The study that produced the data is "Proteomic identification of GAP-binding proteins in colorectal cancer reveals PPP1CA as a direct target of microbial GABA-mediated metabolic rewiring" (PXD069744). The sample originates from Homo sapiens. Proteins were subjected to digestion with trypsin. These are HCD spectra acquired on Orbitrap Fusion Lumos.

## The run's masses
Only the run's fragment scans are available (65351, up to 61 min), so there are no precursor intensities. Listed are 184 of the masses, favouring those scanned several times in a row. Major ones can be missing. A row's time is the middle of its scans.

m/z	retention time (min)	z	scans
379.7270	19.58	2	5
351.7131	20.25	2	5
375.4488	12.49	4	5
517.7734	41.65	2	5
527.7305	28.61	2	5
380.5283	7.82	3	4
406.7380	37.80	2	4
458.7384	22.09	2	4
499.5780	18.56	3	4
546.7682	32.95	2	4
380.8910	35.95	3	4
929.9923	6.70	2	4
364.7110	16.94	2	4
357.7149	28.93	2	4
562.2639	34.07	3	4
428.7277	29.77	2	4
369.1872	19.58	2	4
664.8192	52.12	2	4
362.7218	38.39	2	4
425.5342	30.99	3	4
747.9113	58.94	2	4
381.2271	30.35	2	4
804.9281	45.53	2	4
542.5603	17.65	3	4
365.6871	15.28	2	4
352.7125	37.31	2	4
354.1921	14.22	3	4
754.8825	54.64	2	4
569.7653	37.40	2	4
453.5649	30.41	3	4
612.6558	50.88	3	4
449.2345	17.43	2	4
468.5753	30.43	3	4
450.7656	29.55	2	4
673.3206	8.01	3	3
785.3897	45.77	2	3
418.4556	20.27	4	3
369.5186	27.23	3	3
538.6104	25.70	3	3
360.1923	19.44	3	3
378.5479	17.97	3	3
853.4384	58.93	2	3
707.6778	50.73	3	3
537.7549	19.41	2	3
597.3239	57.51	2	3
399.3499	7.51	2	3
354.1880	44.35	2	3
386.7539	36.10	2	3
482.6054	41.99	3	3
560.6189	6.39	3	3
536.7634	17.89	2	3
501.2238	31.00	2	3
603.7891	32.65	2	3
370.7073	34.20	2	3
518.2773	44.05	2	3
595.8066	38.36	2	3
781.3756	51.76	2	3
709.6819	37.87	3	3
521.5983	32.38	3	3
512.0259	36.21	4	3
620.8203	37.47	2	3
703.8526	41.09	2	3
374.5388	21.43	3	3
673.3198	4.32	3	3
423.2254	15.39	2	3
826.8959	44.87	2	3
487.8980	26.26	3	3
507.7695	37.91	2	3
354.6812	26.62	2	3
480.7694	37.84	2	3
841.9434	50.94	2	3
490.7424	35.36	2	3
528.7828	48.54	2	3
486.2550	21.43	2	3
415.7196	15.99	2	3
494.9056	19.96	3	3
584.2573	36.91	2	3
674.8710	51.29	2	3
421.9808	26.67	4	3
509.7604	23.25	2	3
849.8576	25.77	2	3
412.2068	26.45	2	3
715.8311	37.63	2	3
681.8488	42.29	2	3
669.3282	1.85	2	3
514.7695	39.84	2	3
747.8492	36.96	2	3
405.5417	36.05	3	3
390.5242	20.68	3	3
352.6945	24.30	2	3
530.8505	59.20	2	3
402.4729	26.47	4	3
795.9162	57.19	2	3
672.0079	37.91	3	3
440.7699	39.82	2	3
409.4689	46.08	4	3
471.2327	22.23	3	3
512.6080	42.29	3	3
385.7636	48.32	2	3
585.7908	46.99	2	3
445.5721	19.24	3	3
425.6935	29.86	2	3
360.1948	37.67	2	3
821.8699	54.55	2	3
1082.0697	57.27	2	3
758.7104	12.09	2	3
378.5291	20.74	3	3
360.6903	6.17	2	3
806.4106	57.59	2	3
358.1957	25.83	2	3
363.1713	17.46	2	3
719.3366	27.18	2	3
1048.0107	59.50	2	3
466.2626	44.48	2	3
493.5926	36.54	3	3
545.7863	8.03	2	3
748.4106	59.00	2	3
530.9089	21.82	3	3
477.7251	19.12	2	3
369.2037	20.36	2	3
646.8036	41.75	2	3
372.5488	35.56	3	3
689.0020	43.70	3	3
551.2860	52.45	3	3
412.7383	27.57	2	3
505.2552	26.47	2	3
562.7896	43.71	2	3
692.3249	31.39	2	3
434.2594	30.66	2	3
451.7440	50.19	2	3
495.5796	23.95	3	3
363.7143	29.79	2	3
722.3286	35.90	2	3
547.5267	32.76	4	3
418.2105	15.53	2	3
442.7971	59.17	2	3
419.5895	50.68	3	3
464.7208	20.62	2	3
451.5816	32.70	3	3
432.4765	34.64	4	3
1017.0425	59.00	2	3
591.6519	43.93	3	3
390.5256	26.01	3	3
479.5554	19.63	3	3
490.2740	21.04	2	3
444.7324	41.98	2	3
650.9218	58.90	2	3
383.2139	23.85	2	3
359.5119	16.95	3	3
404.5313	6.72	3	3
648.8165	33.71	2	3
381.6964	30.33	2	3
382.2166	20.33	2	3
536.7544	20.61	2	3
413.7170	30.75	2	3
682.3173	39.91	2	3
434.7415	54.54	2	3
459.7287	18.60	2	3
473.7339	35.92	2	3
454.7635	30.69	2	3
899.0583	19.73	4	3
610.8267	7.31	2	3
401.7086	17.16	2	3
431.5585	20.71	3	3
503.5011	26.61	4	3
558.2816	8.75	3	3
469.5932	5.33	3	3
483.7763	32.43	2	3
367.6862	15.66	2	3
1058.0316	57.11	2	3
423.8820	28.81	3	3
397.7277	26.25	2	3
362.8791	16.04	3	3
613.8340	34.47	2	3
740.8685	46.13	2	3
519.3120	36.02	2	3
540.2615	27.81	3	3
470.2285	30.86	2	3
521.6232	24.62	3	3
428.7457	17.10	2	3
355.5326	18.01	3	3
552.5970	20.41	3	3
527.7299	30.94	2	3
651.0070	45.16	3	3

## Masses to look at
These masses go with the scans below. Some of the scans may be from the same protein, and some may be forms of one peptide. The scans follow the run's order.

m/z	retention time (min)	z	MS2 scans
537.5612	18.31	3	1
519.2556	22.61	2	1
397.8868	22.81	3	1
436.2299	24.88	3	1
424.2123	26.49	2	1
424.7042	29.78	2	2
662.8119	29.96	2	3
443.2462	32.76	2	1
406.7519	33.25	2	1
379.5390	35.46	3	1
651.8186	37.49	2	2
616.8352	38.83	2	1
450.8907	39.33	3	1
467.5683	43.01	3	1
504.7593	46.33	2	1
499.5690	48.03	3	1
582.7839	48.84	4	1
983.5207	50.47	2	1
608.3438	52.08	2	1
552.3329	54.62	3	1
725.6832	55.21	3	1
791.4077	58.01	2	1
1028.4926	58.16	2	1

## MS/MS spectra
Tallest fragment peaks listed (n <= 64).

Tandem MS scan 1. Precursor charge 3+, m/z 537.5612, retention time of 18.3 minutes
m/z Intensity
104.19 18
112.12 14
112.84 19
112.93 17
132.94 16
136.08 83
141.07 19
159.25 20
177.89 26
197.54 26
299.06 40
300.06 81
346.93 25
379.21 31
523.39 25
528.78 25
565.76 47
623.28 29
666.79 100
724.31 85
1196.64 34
Candidate: YDSDEEDEERPAR, good, 90%
Ion assignments: 136.08 Imm-Y, 379.21 y6^2+, 565.76 y9^2+, 623.28 y10^2+, 666.79 y11^2+, 724.31 y12^2+

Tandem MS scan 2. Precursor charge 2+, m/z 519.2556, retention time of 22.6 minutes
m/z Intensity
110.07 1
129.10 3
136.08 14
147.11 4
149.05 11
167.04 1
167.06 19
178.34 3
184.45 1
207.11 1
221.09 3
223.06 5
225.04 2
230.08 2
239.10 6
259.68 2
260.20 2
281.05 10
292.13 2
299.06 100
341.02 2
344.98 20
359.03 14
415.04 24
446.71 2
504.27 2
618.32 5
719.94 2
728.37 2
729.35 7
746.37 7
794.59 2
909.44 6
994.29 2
Candidate: GAYQNN[Deamidated]EIK, good, 90% / GAYQN[Deamidated]NEIK, speculative, 5%
Ion assignments, assuming the first: 129.10 y1-H2O, 136.08 Imm-Y, 147.11 y1, 260.20 y2, 292.13 b3, 446.71 y7-NH3^2+, 504.27 y4, 618.32 y5, 728.37 y6-H2O, 729.35 y6-NH3, 746.37 y6, 909.44 y7

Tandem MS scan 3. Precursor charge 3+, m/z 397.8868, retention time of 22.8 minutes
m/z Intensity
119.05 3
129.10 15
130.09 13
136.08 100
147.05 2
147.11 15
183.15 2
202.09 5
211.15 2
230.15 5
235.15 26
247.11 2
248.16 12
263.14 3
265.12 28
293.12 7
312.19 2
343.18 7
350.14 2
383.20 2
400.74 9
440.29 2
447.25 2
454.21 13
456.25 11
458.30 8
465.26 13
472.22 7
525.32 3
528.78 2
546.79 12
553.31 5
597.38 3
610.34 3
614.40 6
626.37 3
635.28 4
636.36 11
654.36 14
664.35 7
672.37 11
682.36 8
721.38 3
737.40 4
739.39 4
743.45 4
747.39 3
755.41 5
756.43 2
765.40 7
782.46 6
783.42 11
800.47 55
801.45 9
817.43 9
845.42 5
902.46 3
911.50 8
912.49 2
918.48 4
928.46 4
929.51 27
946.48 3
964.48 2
Candidate: VYEGERPLTK, firm, 99%
Ion assignments: 129.10 y1-H2O, 130.09 y1-NH3, 136.08 Imm-Y, 147.11 y1, 183.15 PL-CO internal, 211.15 PL internal, 230.15 y2-H2O, 235.15 a2, 248.16 y2, 263.14 b2, 265.12 YE-CO internal, 293.12 YE internal, 312.19 PLT internal, 343.18 GER internal, 350.14 YEG internal, 400.74 y7^2+, 440.29 y4-H2O, 456.25 y8-H2O^2+, 458.30 y4, 465.26 y8^2+, 472.22 EGER internal, 546.79 y9^2+, 597.38 y5-NH3, 614.40 y5, 743.45 y6, 782.46 y7-H2O, 800.47 y7, 911.50 y8-H2O, 912.49 y8-NH3, 929.51 y8

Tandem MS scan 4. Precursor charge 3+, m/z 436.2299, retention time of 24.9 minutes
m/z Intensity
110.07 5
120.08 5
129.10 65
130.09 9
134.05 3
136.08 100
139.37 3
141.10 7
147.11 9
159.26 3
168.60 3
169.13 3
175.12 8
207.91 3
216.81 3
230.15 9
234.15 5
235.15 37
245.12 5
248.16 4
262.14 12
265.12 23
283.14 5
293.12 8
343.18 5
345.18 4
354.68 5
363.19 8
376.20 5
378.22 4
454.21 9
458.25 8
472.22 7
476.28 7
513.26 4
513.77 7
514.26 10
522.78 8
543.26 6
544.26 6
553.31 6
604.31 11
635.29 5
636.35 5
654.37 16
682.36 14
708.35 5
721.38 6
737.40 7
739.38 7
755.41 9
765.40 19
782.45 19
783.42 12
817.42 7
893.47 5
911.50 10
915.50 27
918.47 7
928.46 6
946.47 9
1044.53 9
Relative to scan 3, the neutral mass is about 115.03 Da heavier. Moved by the same mass, divided by the ion's charge: scan 3's y1 to 262.14 (y2 here), y2 to 363.19 (y3 here), y7 to 915.50 (y8 here), y7^2+ to 458.25 (y8^2+ here), y8 to 1044.53 (y9 here).
Candidate: VYEGERPLTKD, firm, 99%
Ion assignments: 134.05 y1, 136.08 Imm-Y, 235.15 a2, 245.12 y2-NH3, 262.14 y2, 343.18 GER internal, 345.18 y3-H2O, 363.19 y3, 458.25 y8^2+, 472.22 EGER internal, 476.28 y4, 513.77 y9-H2O^2+, 514.26 b9-H2O^2+, 522.78 y9^2+, 604.31 y10^2+, 915.50 y8, 1044.53 y9

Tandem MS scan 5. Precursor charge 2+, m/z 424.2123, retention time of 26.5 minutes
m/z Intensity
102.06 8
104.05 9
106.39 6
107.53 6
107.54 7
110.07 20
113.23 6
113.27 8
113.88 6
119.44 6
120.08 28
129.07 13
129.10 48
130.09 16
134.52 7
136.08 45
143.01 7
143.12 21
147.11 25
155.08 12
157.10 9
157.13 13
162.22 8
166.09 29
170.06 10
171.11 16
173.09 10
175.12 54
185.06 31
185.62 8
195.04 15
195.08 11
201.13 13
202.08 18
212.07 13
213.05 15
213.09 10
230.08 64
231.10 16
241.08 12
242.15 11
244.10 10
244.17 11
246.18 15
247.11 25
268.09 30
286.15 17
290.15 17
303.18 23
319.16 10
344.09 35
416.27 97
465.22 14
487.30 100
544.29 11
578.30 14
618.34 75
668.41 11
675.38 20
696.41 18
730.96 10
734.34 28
Candidate: DNMALQR, firm, 98%
Ion assignments: 104.05 Imm-M, 175.12 y1, 202.08 a2, 212.07 b2-H2O, 213.05 b2-NH3, 230.08 b2, 242.15 LQ internal, 286.15 y2-NH3, 303.18 y2, 344.09 b3-NH3, 416.27 y3, 487.30 y4, 618.34 y5

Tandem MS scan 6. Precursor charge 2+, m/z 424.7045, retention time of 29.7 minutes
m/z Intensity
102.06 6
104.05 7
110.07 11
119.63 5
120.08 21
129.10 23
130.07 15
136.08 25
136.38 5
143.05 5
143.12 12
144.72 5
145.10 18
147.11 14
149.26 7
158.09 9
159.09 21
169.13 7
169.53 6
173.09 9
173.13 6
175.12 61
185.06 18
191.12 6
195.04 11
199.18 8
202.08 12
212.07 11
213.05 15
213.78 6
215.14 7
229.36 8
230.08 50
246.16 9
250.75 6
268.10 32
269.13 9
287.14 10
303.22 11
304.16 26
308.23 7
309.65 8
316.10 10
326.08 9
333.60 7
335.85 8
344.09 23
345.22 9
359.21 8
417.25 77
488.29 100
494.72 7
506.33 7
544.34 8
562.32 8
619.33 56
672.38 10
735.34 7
Compared with scan 5, the neutral mass is about 0.98 Da heavier. Recurring here: scan 5's b2 and y1. Shifted by that mass: scan 5's y2 to 304.16, y3 to 417.25, y4 to 488.29, y5 to 619.33.
Candidate: DNMALQ[Deamidated]R, firm, 99%
Ion assignments: 104.05 Imm-M, 158.09 y1-NH3, 175.12 y1, 202.08 a2, 212.07 b2-H2O, 213.05 b2-NH3, 230.08 b2, 287.14 y2-NH3, 304.16 y2, 344.09 b3-NH3, 417.25 y3, 488.29 y4, 619.33 y5

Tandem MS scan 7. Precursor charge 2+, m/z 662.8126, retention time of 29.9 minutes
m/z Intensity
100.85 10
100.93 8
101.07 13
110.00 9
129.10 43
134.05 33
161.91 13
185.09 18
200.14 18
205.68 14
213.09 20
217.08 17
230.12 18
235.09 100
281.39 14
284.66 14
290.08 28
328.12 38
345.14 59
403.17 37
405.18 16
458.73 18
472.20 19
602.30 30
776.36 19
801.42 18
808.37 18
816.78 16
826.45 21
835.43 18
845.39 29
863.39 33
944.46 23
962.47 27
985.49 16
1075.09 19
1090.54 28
Candidate: AKC[Carbamidomethyl]ELSSSVQTD, firm, 99%
Ion assignments: 101.07 Imm-Q, 134.05 y1, 200.14 b2, 217.08 y2-H2O, 230.12 QT internal, 235.09 y2, 290.08 C[Carbamidomethyl]E internal, 345.14 y3-H2O, 403.17 C[Carbamidomethyl]EL internal, 602.30 b5, 776.36 b7, 845.39 b8-H2O, 863.39 b8, 944.46 b9-H2O, 962.47 b9, 1090.54 b10

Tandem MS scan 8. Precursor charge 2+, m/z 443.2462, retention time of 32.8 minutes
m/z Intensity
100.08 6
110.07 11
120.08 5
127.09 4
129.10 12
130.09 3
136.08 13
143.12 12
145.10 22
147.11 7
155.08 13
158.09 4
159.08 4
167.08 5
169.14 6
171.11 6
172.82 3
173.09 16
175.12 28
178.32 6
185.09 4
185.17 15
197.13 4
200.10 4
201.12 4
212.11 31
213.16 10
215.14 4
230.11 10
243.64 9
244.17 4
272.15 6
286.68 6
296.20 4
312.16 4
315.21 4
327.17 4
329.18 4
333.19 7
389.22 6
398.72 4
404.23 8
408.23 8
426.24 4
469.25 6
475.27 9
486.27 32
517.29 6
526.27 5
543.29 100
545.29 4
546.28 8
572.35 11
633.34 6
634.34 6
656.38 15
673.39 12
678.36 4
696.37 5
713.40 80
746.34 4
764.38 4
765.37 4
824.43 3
Candidate: ATGLGPVDR, firm, 99%
Ion assignments: 143.12 GL-CO internal, 145.10 a2, 155.08 b2-H2O, 158.09 y1-NH3, 159.08 TG internal, 169.14 PV-CO internal, 171.11 GL internal, 173.09 b2, 175.12 y1, 197.13 PV internal, 212.11 b3-H2O, 230.11 b3, 243.64 y4^2+, 272.15 y5^2+, 312.16 PVD internal, 329.18 TGLG internal, 389.22 y3, 398.72 y8-H2O^2+, 469.25 y4-NH3, 486.27 y4, 526.27 y5-NH3, 543.29 y5, 656.38 y6, 696.37 y7-NH3, 713.40 y7

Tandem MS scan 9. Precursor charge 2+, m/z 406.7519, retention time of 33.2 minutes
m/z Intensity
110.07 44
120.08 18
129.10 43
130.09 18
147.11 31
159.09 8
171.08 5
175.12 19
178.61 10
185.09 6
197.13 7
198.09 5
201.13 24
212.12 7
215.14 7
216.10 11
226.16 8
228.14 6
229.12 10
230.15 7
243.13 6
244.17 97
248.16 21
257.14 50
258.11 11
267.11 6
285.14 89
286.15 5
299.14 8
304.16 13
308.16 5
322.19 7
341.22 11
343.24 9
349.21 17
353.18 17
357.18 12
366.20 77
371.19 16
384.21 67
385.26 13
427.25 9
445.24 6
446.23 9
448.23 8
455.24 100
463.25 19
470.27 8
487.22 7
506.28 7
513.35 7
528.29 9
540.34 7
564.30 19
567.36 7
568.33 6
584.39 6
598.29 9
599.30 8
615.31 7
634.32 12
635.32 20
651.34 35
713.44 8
Candidate: VQ[Deamidated]QLVPK, firm, 98%
Ion assignments: 129.10 y1-H2O, 130.09 y1-NH3, 147.11 y1, 201.13 a2, 226.16 y2-H2O, 229.12 b2, 244.17 y2, 343.24 y3, 357.18 b3, 470.27 b4, 567.36 y5-NH3, 584.39 y5

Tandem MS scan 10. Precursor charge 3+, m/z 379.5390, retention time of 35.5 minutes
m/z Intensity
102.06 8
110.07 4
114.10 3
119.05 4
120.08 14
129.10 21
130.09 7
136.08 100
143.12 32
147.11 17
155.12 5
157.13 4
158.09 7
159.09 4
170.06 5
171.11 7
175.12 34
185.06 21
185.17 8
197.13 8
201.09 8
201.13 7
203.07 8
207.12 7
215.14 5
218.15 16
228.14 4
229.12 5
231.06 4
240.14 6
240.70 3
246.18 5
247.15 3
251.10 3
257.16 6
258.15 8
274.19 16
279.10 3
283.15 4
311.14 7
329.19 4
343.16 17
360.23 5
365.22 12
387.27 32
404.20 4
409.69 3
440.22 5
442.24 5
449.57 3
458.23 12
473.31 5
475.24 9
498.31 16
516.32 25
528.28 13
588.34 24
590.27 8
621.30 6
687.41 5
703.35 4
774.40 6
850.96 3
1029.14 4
Candidate: KEEAYELVR, firm, 99%
Ion assignments: 102.06 Imm-E, 136.08 Imm-Y, 158.09 y1-NH3, 175.12 y1, 201.09 EA internal, 240.14 b2-H2O, 257.16 y2-NH3, 258.15 b2, 274.19 y2, 387.27 y3, 440.22 b4-H2O, 458.23 b4, 498.31 y4-H2O, 516.32 y4

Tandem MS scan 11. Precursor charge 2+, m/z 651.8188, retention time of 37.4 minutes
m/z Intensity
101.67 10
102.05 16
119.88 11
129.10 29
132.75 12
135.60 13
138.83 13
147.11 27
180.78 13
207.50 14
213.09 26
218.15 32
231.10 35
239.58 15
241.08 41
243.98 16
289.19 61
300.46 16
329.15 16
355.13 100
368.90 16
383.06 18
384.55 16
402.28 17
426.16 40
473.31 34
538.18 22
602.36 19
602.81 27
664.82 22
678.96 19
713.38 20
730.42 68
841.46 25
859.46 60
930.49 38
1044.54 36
Candidate: EENAEQQ[Deamidated]ALAAK, good, 90% / EENAEQ[Deamidated]QALAAK, speculative, 5%
Ion assignments, assuming the first: 102.05 a1, 129.10 y1-H2O, 147.11 y1, 218.15 y2, 231.10 a2, 241.08 b2-H2O, 289.19 y3, 329.15 AEQ internal, 355.13 b3-H2O, 402.28 y4, 426.16 b4-H2O, 473.31 y5, 602.36 y6, 730.42 y7, 859.46 y8, 930.49 y9, 1044.54 y10

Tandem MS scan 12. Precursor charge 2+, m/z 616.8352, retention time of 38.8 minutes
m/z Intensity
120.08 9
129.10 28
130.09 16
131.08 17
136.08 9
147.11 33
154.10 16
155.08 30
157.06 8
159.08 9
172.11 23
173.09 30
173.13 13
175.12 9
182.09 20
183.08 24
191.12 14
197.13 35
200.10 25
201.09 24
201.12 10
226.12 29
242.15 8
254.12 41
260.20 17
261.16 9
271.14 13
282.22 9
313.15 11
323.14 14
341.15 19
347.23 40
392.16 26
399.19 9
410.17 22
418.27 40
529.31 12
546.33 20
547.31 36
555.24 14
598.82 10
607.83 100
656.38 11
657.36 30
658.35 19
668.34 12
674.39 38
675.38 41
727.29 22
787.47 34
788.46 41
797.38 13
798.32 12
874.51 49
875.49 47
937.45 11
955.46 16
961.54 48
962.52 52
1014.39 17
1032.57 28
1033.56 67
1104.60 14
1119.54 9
Candidate: QAASSLQQ[Deamidated]ASLK, good, 90% / QAASSLQ[Deamidated]QASLK, speculative, 5%
Ion assignments, assuming the first: 129.10 y1-H2O, 130.09 y1-NH3, 131.08 AS-CO internal, 147.11 y1, 159.08 AS internal, 172.11 a2, 173.09 Q[Deamidated]A-CO internal, 173.13 SL-CO internal, 182.09 b2-H2O, 183.08 b2-NH3, 200.10 b2, 201.09 Q[Deamidated]A internal, 201.12 SL internal, 242.15 LQ internal, 254.12 b3-NH3, 260.20 y2, 271.14 b3, 341.15 b4-NH3, 347.23 y3, 418.27 y4, 529.31 y5-H2O, 547.31 y5, 607.83 p-H2O^2+, 657.36 y6-H2O, 658.35 y6-NH3, 668.34 b7-H2O, 675.38 y6, 788.46 y7, 797.38 b8-H2O, 875.49 y8, 955.46 b10-H2O, 962.52 y9, 1033.56 y10, 1104.60 y11

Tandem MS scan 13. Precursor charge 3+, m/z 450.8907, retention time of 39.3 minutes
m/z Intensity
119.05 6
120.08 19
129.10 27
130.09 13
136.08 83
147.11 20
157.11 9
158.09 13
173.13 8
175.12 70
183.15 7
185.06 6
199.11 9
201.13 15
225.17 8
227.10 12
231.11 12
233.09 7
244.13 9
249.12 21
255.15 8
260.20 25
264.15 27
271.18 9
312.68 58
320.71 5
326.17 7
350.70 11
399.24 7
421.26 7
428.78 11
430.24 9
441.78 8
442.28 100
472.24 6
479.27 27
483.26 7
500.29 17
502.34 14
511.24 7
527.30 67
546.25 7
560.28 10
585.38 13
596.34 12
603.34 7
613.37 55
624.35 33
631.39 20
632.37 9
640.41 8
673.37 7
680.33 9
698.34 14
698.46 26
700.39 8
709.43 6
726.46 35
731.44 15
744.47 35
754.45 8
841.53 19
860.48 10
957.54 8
Candidate: YDDPEVQ[Deamidated]KDIK, fair, 70%
Ion assignments: 129.10 y1-H2O, 130.09 y1-NH3, 136.08 Imm-Y, 147.11 y1, 260.20 y2, 479.27 y8^2+, 632.37 y5, 731.44 y6, 860.48 y7, 957.54 y8

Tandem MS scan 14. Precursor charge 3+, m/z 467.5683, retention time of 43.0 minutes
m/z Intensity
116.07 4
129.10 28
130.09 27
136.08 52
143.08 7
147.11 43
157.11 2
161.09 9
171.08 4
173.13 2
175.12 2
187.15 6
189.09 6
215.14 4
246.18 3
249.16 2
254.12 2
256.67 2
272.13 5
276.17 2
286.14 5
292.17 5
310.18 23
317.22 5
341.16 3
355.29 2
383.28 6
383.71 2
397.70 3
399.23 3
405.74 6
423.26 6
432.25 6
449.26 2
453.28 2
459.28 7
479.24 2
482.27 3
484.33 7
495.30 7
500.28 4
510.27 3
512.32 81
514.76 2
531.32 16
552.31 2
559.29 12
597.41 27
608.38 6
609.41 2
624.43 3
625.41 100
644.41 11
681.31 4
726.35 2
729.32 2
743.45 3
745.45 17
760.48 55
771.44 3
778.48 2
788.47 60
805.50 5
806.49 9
Candidate: not identified

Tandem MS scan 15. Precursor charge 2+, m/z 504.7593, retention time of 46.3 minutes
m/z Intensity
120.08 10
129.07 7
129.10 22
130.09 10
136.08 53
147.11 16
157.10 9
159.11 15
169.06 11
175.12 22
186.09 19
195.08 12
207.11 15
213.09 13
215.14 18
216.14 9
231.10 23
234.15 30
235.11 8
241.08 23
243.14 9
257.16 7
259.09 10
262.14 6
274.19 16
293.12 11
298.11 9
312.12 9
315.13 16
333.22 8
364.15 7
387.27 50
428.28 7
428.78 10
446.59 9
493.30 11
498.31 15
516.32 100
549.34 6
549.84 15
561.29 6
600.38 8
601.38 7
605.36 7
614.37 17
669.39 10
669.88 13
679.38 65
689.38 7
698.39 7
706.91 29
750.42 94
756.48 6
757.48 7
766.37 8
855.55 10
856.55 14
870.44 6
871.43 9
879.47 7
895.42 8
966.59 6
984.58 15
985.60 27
Relative to scan 10, the neutral mass is about 128.09 Da lighter. Shared peaks include scan 10's y1, y2, y3 and y4.
Candidate: EEAYELVR, firm, 99%
Ion assignments: 136.08 Imm-Y, 175.12 y1, 207.11 AY-CO internal, 215.14 EL-CO internal, 231.10 a2, 235.11 AY internal, 241.08 b2-H2O, 243.14 EL internal, 257.16 y2-NH3, 259.09 b2, 274.19 y2, 293.12 YE internal, 312.12 b3-H2O, 364.15 EAY internal, 387.27 y3, 498.31 y4-H2O, 516.32 y4, 679.38 y5, 750.42 y6, 879.47 y7

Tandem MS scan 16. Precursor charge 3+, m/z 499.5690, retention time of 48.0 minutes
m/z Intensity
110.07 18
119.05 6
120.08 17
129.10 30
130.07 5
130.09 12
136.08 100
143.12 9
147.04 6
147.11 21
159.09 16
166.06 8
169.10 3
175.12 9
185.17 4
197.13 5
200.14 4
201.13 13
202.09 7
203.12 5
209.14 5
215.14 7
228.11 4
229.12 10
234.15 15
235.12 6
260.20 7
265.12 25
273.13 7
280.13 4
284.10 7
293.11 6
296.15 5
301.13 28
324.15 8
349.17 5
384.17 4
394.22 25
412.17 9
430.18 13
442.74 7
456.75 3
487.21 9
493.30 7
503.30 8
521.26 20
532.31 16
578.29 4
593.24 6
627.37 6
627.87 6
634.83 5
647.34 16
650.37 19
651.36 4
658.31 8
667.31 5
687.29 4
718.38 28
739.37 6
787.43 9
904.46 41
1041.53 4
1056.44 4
Candidate: YEYHWADGTNIK, firm, 99%
Ion assignments: 110.07 Imm-H, 129.10 y1-H2O, 130.09 y1-NH3, 136.08 Imm-Y, 147.11 y1, 159.09 Imm-W, 260.20 y2, 265.12 a2, 293.11 b2, 296.15 HW-CO internal, 301.13 YH internal, 324.15 HW internal, 412.17 EYH-H2O internal, 430.18 EYH internal, 487.21 YHW internal, 521.26 y9^2+, 532.31 y5, 593.24 b4, 647.34 y6, 658.31 y11-H2O^2+, 667.31 y11^2+, 718.38 y7, 904.46 y8, 1041.53 y9

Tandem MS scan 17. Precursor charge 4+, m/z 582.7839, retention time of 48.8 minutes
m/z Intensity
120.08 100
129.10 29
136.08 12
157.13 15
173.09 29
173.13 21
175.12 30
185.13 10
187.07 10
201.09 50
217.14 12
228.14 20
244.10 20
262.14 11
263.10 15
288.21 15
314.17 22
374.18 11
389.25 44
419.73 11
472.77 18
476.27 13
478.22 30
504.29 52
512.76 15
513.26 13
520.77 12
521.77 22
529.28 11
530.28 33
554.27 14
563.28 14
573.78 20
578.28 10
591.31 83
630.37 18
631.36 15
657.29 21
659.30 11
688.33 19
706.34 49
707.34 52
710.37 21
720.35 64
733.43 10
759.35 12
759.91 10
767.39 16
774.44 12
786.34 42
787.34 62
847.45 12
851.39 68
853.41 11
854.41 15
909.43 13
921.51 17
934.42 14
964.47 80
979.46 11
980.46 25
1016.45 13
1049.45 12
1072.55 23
Candidate: DAGLHC[Carbamidomethyl]LELGHTGEAGPHAMVR, good, 90%
Ion assignments: 175.12 y1, 187.07 b2, 244.10 b3, 419.73 y8^2+, 476.27 y4, 512.76 y10^2+, 563.28 y11^2+, 578.28 p-H2O^4+, 710.37 y6, 909.43 y17-NH3^2+

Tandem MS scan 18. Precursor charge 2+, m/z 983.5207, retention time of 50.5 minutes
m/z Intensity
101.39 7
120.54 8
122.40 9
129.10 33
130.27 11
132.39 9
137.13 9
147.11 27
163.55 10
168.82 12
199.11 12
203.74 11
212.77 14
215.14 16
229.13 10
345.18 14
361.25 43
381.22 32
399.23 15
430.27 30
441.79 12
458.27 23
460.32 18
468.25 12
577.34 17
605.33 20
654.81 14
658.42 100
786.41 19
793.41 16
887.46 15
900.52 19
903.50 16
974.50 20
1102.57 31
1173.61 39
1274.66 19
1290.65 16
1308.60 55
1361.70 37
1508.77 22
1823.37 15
Candidate: KSQ[Deamidated]IFSTASDNQPTVTIK, good, 95%
Ion assignments: 129.10 y1-H2O, 147.11 y1, 199.11 b2-NH3, 215.14 TI internal, 345.18 b3, 361.25 y3, 399.23 PTVT internal, 430.27 a4, 458.27 b4, 460.32 y4, 605.33 b5, 654.81 b12^2+, 658.42 y6, 793.41 b7, 900.52 y8, 974.50 p-H2O^2+, 1102.57 y10, 1173.61 y11, 1274.66 y12, 1308.60 b12, 1361.70 y13, 1508.77 y14

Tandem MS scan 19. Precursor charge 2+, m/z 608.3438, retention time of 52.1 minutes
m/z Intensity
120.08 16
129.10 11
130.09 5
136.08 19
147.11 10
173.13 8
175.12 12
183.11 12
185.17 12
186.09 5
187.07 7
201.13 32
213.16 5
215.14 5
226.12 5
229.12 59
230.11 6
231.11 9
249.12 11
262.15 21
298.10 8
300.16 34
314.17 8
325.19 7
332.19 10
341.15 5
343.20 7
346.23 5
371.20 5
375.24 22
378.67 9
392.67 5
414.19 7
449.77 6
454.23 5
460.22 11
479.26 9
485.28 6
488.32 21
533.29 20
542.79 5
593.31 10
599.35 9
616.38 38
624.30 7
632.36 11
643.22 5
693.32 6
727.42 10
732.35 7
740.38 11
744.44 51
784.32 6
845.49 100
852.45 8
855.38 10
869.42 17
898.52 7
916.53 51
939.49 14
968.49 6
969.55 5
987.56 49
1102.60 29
Candidate: LDAATQQLLSR, firm, 99%
Ion assignments: 175.12 y1, 187.07 DA internal, 201.13 a2, 229.12 b2, 230.11 TQ internal, 262.15 y2, 300.16 b3, 343.20 a4, 371.20 b4, 375.24 y3, 449.77 y8-H2O^2+, 454.23 b5-H2O, 485.28 y9-H2O^2+, 488.32 y4, 542.79 y10-H2O^2+, 616.38 y5, 727.42 y6-NH3, 744.44 y6, 845.49 y7, 898.52 y8-H2O, 916.53 y8, 969.55 y9-H2O, 987.56 y9, 1102.60 y10

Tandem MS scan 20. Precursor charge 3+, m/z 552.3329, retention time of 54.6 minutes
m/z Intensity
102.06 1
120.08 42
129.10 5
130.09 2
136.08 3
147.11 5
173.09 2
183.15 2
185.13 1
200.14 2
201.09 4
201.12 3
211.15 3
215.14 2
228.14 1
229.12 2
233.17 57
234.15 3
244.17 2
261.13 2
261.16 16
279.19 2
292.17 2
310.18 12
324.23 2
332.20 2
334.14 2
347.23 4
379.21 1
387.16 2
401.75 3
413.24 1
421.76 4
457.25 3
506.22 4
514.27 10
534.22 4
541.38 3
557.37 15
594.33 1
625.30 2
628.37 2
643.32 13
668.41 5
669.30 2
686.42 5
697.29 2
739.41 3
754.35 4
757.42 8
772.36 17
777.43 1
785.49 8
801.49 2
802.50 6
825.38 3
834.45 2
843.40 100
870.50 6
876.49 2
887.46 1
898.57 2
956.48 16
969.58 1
Candidate: KKELEEIVQ[Deamidated]PIISK, firm, 99%
Ion assignments: 102.06 Imm-E, 129.10 b2^2+, 130.09 y1-NH3, 147.11 y1, 234.15 y2, 279.19 y5^2+, 347.23 y3, 379.21 b6^2+, 557.37 y5, 628.37 b5, 668.41 y6-H2O, 686.42 y6, 739.41 b6-H2O, 757.42 b6, 785.49 y7, 870.50 b7, 898.57 y8, 969.58 b8

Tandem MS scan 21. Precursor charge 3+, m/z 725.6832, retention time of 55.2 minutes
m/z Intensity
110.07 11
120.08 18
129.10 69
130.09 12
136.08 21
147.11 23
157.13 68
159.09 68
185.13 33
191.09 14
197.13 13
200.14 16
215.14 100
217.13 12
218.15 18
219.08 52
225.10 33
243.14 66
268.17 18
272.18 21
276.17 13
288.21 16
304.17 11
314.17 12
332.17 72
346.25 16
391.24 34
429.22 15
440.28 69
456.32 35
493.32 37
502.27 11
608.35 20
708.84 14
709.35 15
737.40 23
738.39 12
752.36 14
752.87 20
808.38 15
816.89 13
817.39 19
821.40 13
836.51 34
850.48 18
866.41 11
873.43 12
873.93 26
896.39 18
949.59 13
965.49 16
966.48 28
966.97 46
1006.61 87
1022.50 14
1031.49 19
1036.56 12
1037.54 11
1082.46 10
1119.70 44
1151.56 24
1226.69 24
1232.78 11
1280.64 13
Candidate: IEWLESHQDADIEDFKAK with an M+1 precursor, speculative, 35% / IEWLESHQ[Deamidated]DADIEDFKAK, speculative, 30%
Ion assignments, assuming the first: 110.07 Imm-H, 120.08 Imm-F, 129.10 y1-H2O, 130.09 y1-NH3, 147.11 y1, 159.09 Imm-W, 200.14 y2-H2O, 215.14 a2, 218.15 y2, 243.14 b2, 346.25 y3, 429.22 b3, 493.32 y4, 608.35 y5, 708.84 y12^2+, 709.35 y12^2+ M+1, 737.40 y6, 752.36 y13^2+, 752.87 y13^2+ M+1, 808.38 y14-NH3^2+, 816.89 y14^2+, 817.39 y14^2+ M+1, 850.48 y7, 873.43 y15^2+, 873.93 y15^2+ M+1, 965.49 y8, 1151.56 y10

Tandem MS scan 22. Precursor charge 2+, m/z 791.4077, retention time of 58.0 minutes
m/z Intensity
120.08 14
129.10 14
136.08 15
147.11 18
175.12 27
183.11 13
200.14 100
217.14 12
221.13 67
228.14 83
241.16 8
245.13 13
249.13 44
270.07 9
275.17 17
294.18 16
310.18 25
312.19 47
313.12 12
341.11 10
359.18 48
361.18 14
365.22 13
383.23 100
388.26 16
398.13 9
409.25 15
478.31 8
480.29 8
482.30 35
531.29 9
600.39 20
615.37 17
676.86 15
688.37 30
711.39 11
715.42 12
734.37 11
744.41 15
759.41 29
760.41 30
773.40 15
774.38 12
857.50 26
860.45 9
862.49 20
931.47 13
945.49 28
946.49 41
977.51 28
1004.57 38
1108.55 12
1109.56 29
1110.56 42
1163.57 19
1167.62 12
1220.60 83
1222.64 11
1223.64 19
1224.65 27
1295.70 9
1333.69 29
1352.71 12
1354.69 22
Candidate: TFLGGEDFDQALLR, firm, 99%
Ion assignments: 120.08 Imm-F, 175.12 y1, 221.13 a2, 228.14 LGG internal, 249.13 b2, 600.39 y5, 715.42 y6, 862.49 y7, 977.51 y8, 1163.57 y10, 1220.60 y11, 1333.69 y12

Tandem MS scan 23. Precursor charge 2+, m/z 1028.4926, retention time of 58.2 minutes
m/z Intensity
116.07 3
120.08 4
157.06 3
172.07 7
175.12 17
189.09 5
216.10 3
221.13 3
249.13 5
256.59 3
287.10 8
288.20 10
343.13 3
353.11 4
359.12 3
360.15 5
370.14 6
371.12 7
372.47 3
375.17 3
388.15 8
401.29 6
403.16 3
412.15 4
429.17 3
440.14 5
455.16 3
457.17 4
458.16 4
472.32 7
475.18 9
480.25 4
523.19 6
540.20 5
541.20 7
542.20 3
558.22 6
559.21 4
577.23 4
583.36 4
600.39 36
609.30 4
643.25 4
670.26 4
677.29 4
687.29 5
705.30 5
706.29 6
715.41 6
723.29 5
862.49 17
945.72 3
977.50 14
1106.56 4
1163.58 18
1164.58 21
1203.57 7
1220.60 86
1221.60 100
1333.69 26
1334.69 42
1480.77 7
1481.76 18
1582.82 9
Compared with scan 22, this peptide measures about 474.17 Da heavier. The peaks in common include scan 22's y1, y5, y6, y7, y8, y10, y11 and y12. Moved by the same mass: that scan's b2 to 723.29 (b7 here).
Candidate: STNGDTFLGGEDFDQALLR, firm, 99%
Ion assignments: 120.08 Imm-F, 172.07 NG internal, 175.12 y1, 189.09 b2, 216.10 TN internal, 221.13 TF-CO internal, 249.13 TF internal, 287.10 NGD internal, 288.20 y2, 359.12 GGED internal, 360.15 b4, 388.15 TNGD internal, 401.29 y3, 457.17 b5-H2O, 458.16 b5-NH3, 472.32 y4, 475.18 b5, 558.22 b6-H2O, 583.36 y5-NH3, 600.39 y5, 715.41 y6, 723.29 b7, 862.49 y7, 977.50 y8, 1106.56 y9, 1163.58 y10, 1164.58 y10 M+1, 1203.57 y11-NH3, 1220.60 y11, 1221.60 y11 M+1, 1333.69 y12, 1334.69 y12 M+1, 1480.77 y13

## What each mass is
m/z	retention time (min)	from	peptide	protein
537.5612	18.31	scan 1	YDSDEEDEERPAR	MCM2
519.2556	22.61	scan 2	GAYQNN[Deamidated]EIK (site uncertain)	APOB
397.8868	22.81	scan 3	VYEGERPLTK	HSPA5
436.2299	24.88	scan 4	VYEGERPLTKD	HSPA5
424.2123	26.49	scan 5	DNMALQR	HSPA9
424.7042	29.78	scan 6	DNMALQ[Deamidated]R	HSPA9
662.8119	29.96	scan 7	AKC[Carbamidomethyl]ELSSSVQTD	HSPA9
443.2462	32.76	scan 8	ATGLGPVDR	PFAS
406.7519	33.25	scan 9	VQ[Deamidated]QLVPK	ACTN4
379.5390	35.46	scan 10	KEEAYELVR	NAA15
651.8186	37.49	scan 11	EENAEQQ[Deamidated]ALAAK (site uncertain)	SMC3
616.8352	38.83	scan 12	QAASSLQQ[Deamidated]ASLK (site uncertain)	HSPA9
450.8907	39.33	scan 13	YDDPEVQ[Deamidated]KDIK (uncertain)	HSPA9, if the peptide is right
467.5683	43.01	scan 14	unknown	-
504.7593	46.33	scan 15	EEAYELVR	NAA15
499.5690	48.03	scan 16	YEYHWADGTNIK	MOB1A (or a close relative)
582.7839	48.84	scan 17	DAGLHC[Carbamidomethyl]LELGHTGEAGPHAMVR	PFAS
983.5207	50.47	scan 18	KSQ[Deamidated]IFSTASDNQPTVTIK	HSPA5
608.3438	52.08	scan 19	LDAATQQLLSR	ATP5F1A
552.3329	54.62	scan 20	KKELEEIVQ[Deamidated]PIISK	HSPA5
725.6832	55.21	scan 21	IEWLESHQDADIEDFKAK with an M+1 precursor (only a guess)	HSPA5, if the peptide is right
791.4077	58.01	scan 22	TFLGGEDFDQALLR	HSPA9
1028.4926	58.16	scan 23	STNGDTFLGGEDFDQALLR	HSPA9

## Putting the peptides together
- Scans 3, 4, 18 and 20: 4 peptides of Endoplasmic reticulum chaperone BiP (HSPA5, P11021). These scans cover residues 447-475 and 620-633 of its 654 residues. Scan 21 may belong here too.
- Scans 5, 6, 7, 12, 22 and 23: 5 peptides of Stress-70 protein, mitochondrial (HSPA9, P38646). These scans cover residues 266-284, 301-307, 315-326 and 635-646 of its 679 residues. Scan 13 may belong here too.
- Scans 8 and 17: 2 peptides of Phosphoribosylformylglycinamidine synthase (PFAS, O15067). These scans cover residues 110-118 and 970-991 of its 1338 residues.
- Scans 10 and 15: 2 peptides of N-alpha-acetyltransferase 15, NatA auxiliary subunit (NAA15, Q9BXJ9). These scans cover residues 62-70 of its 866 residues.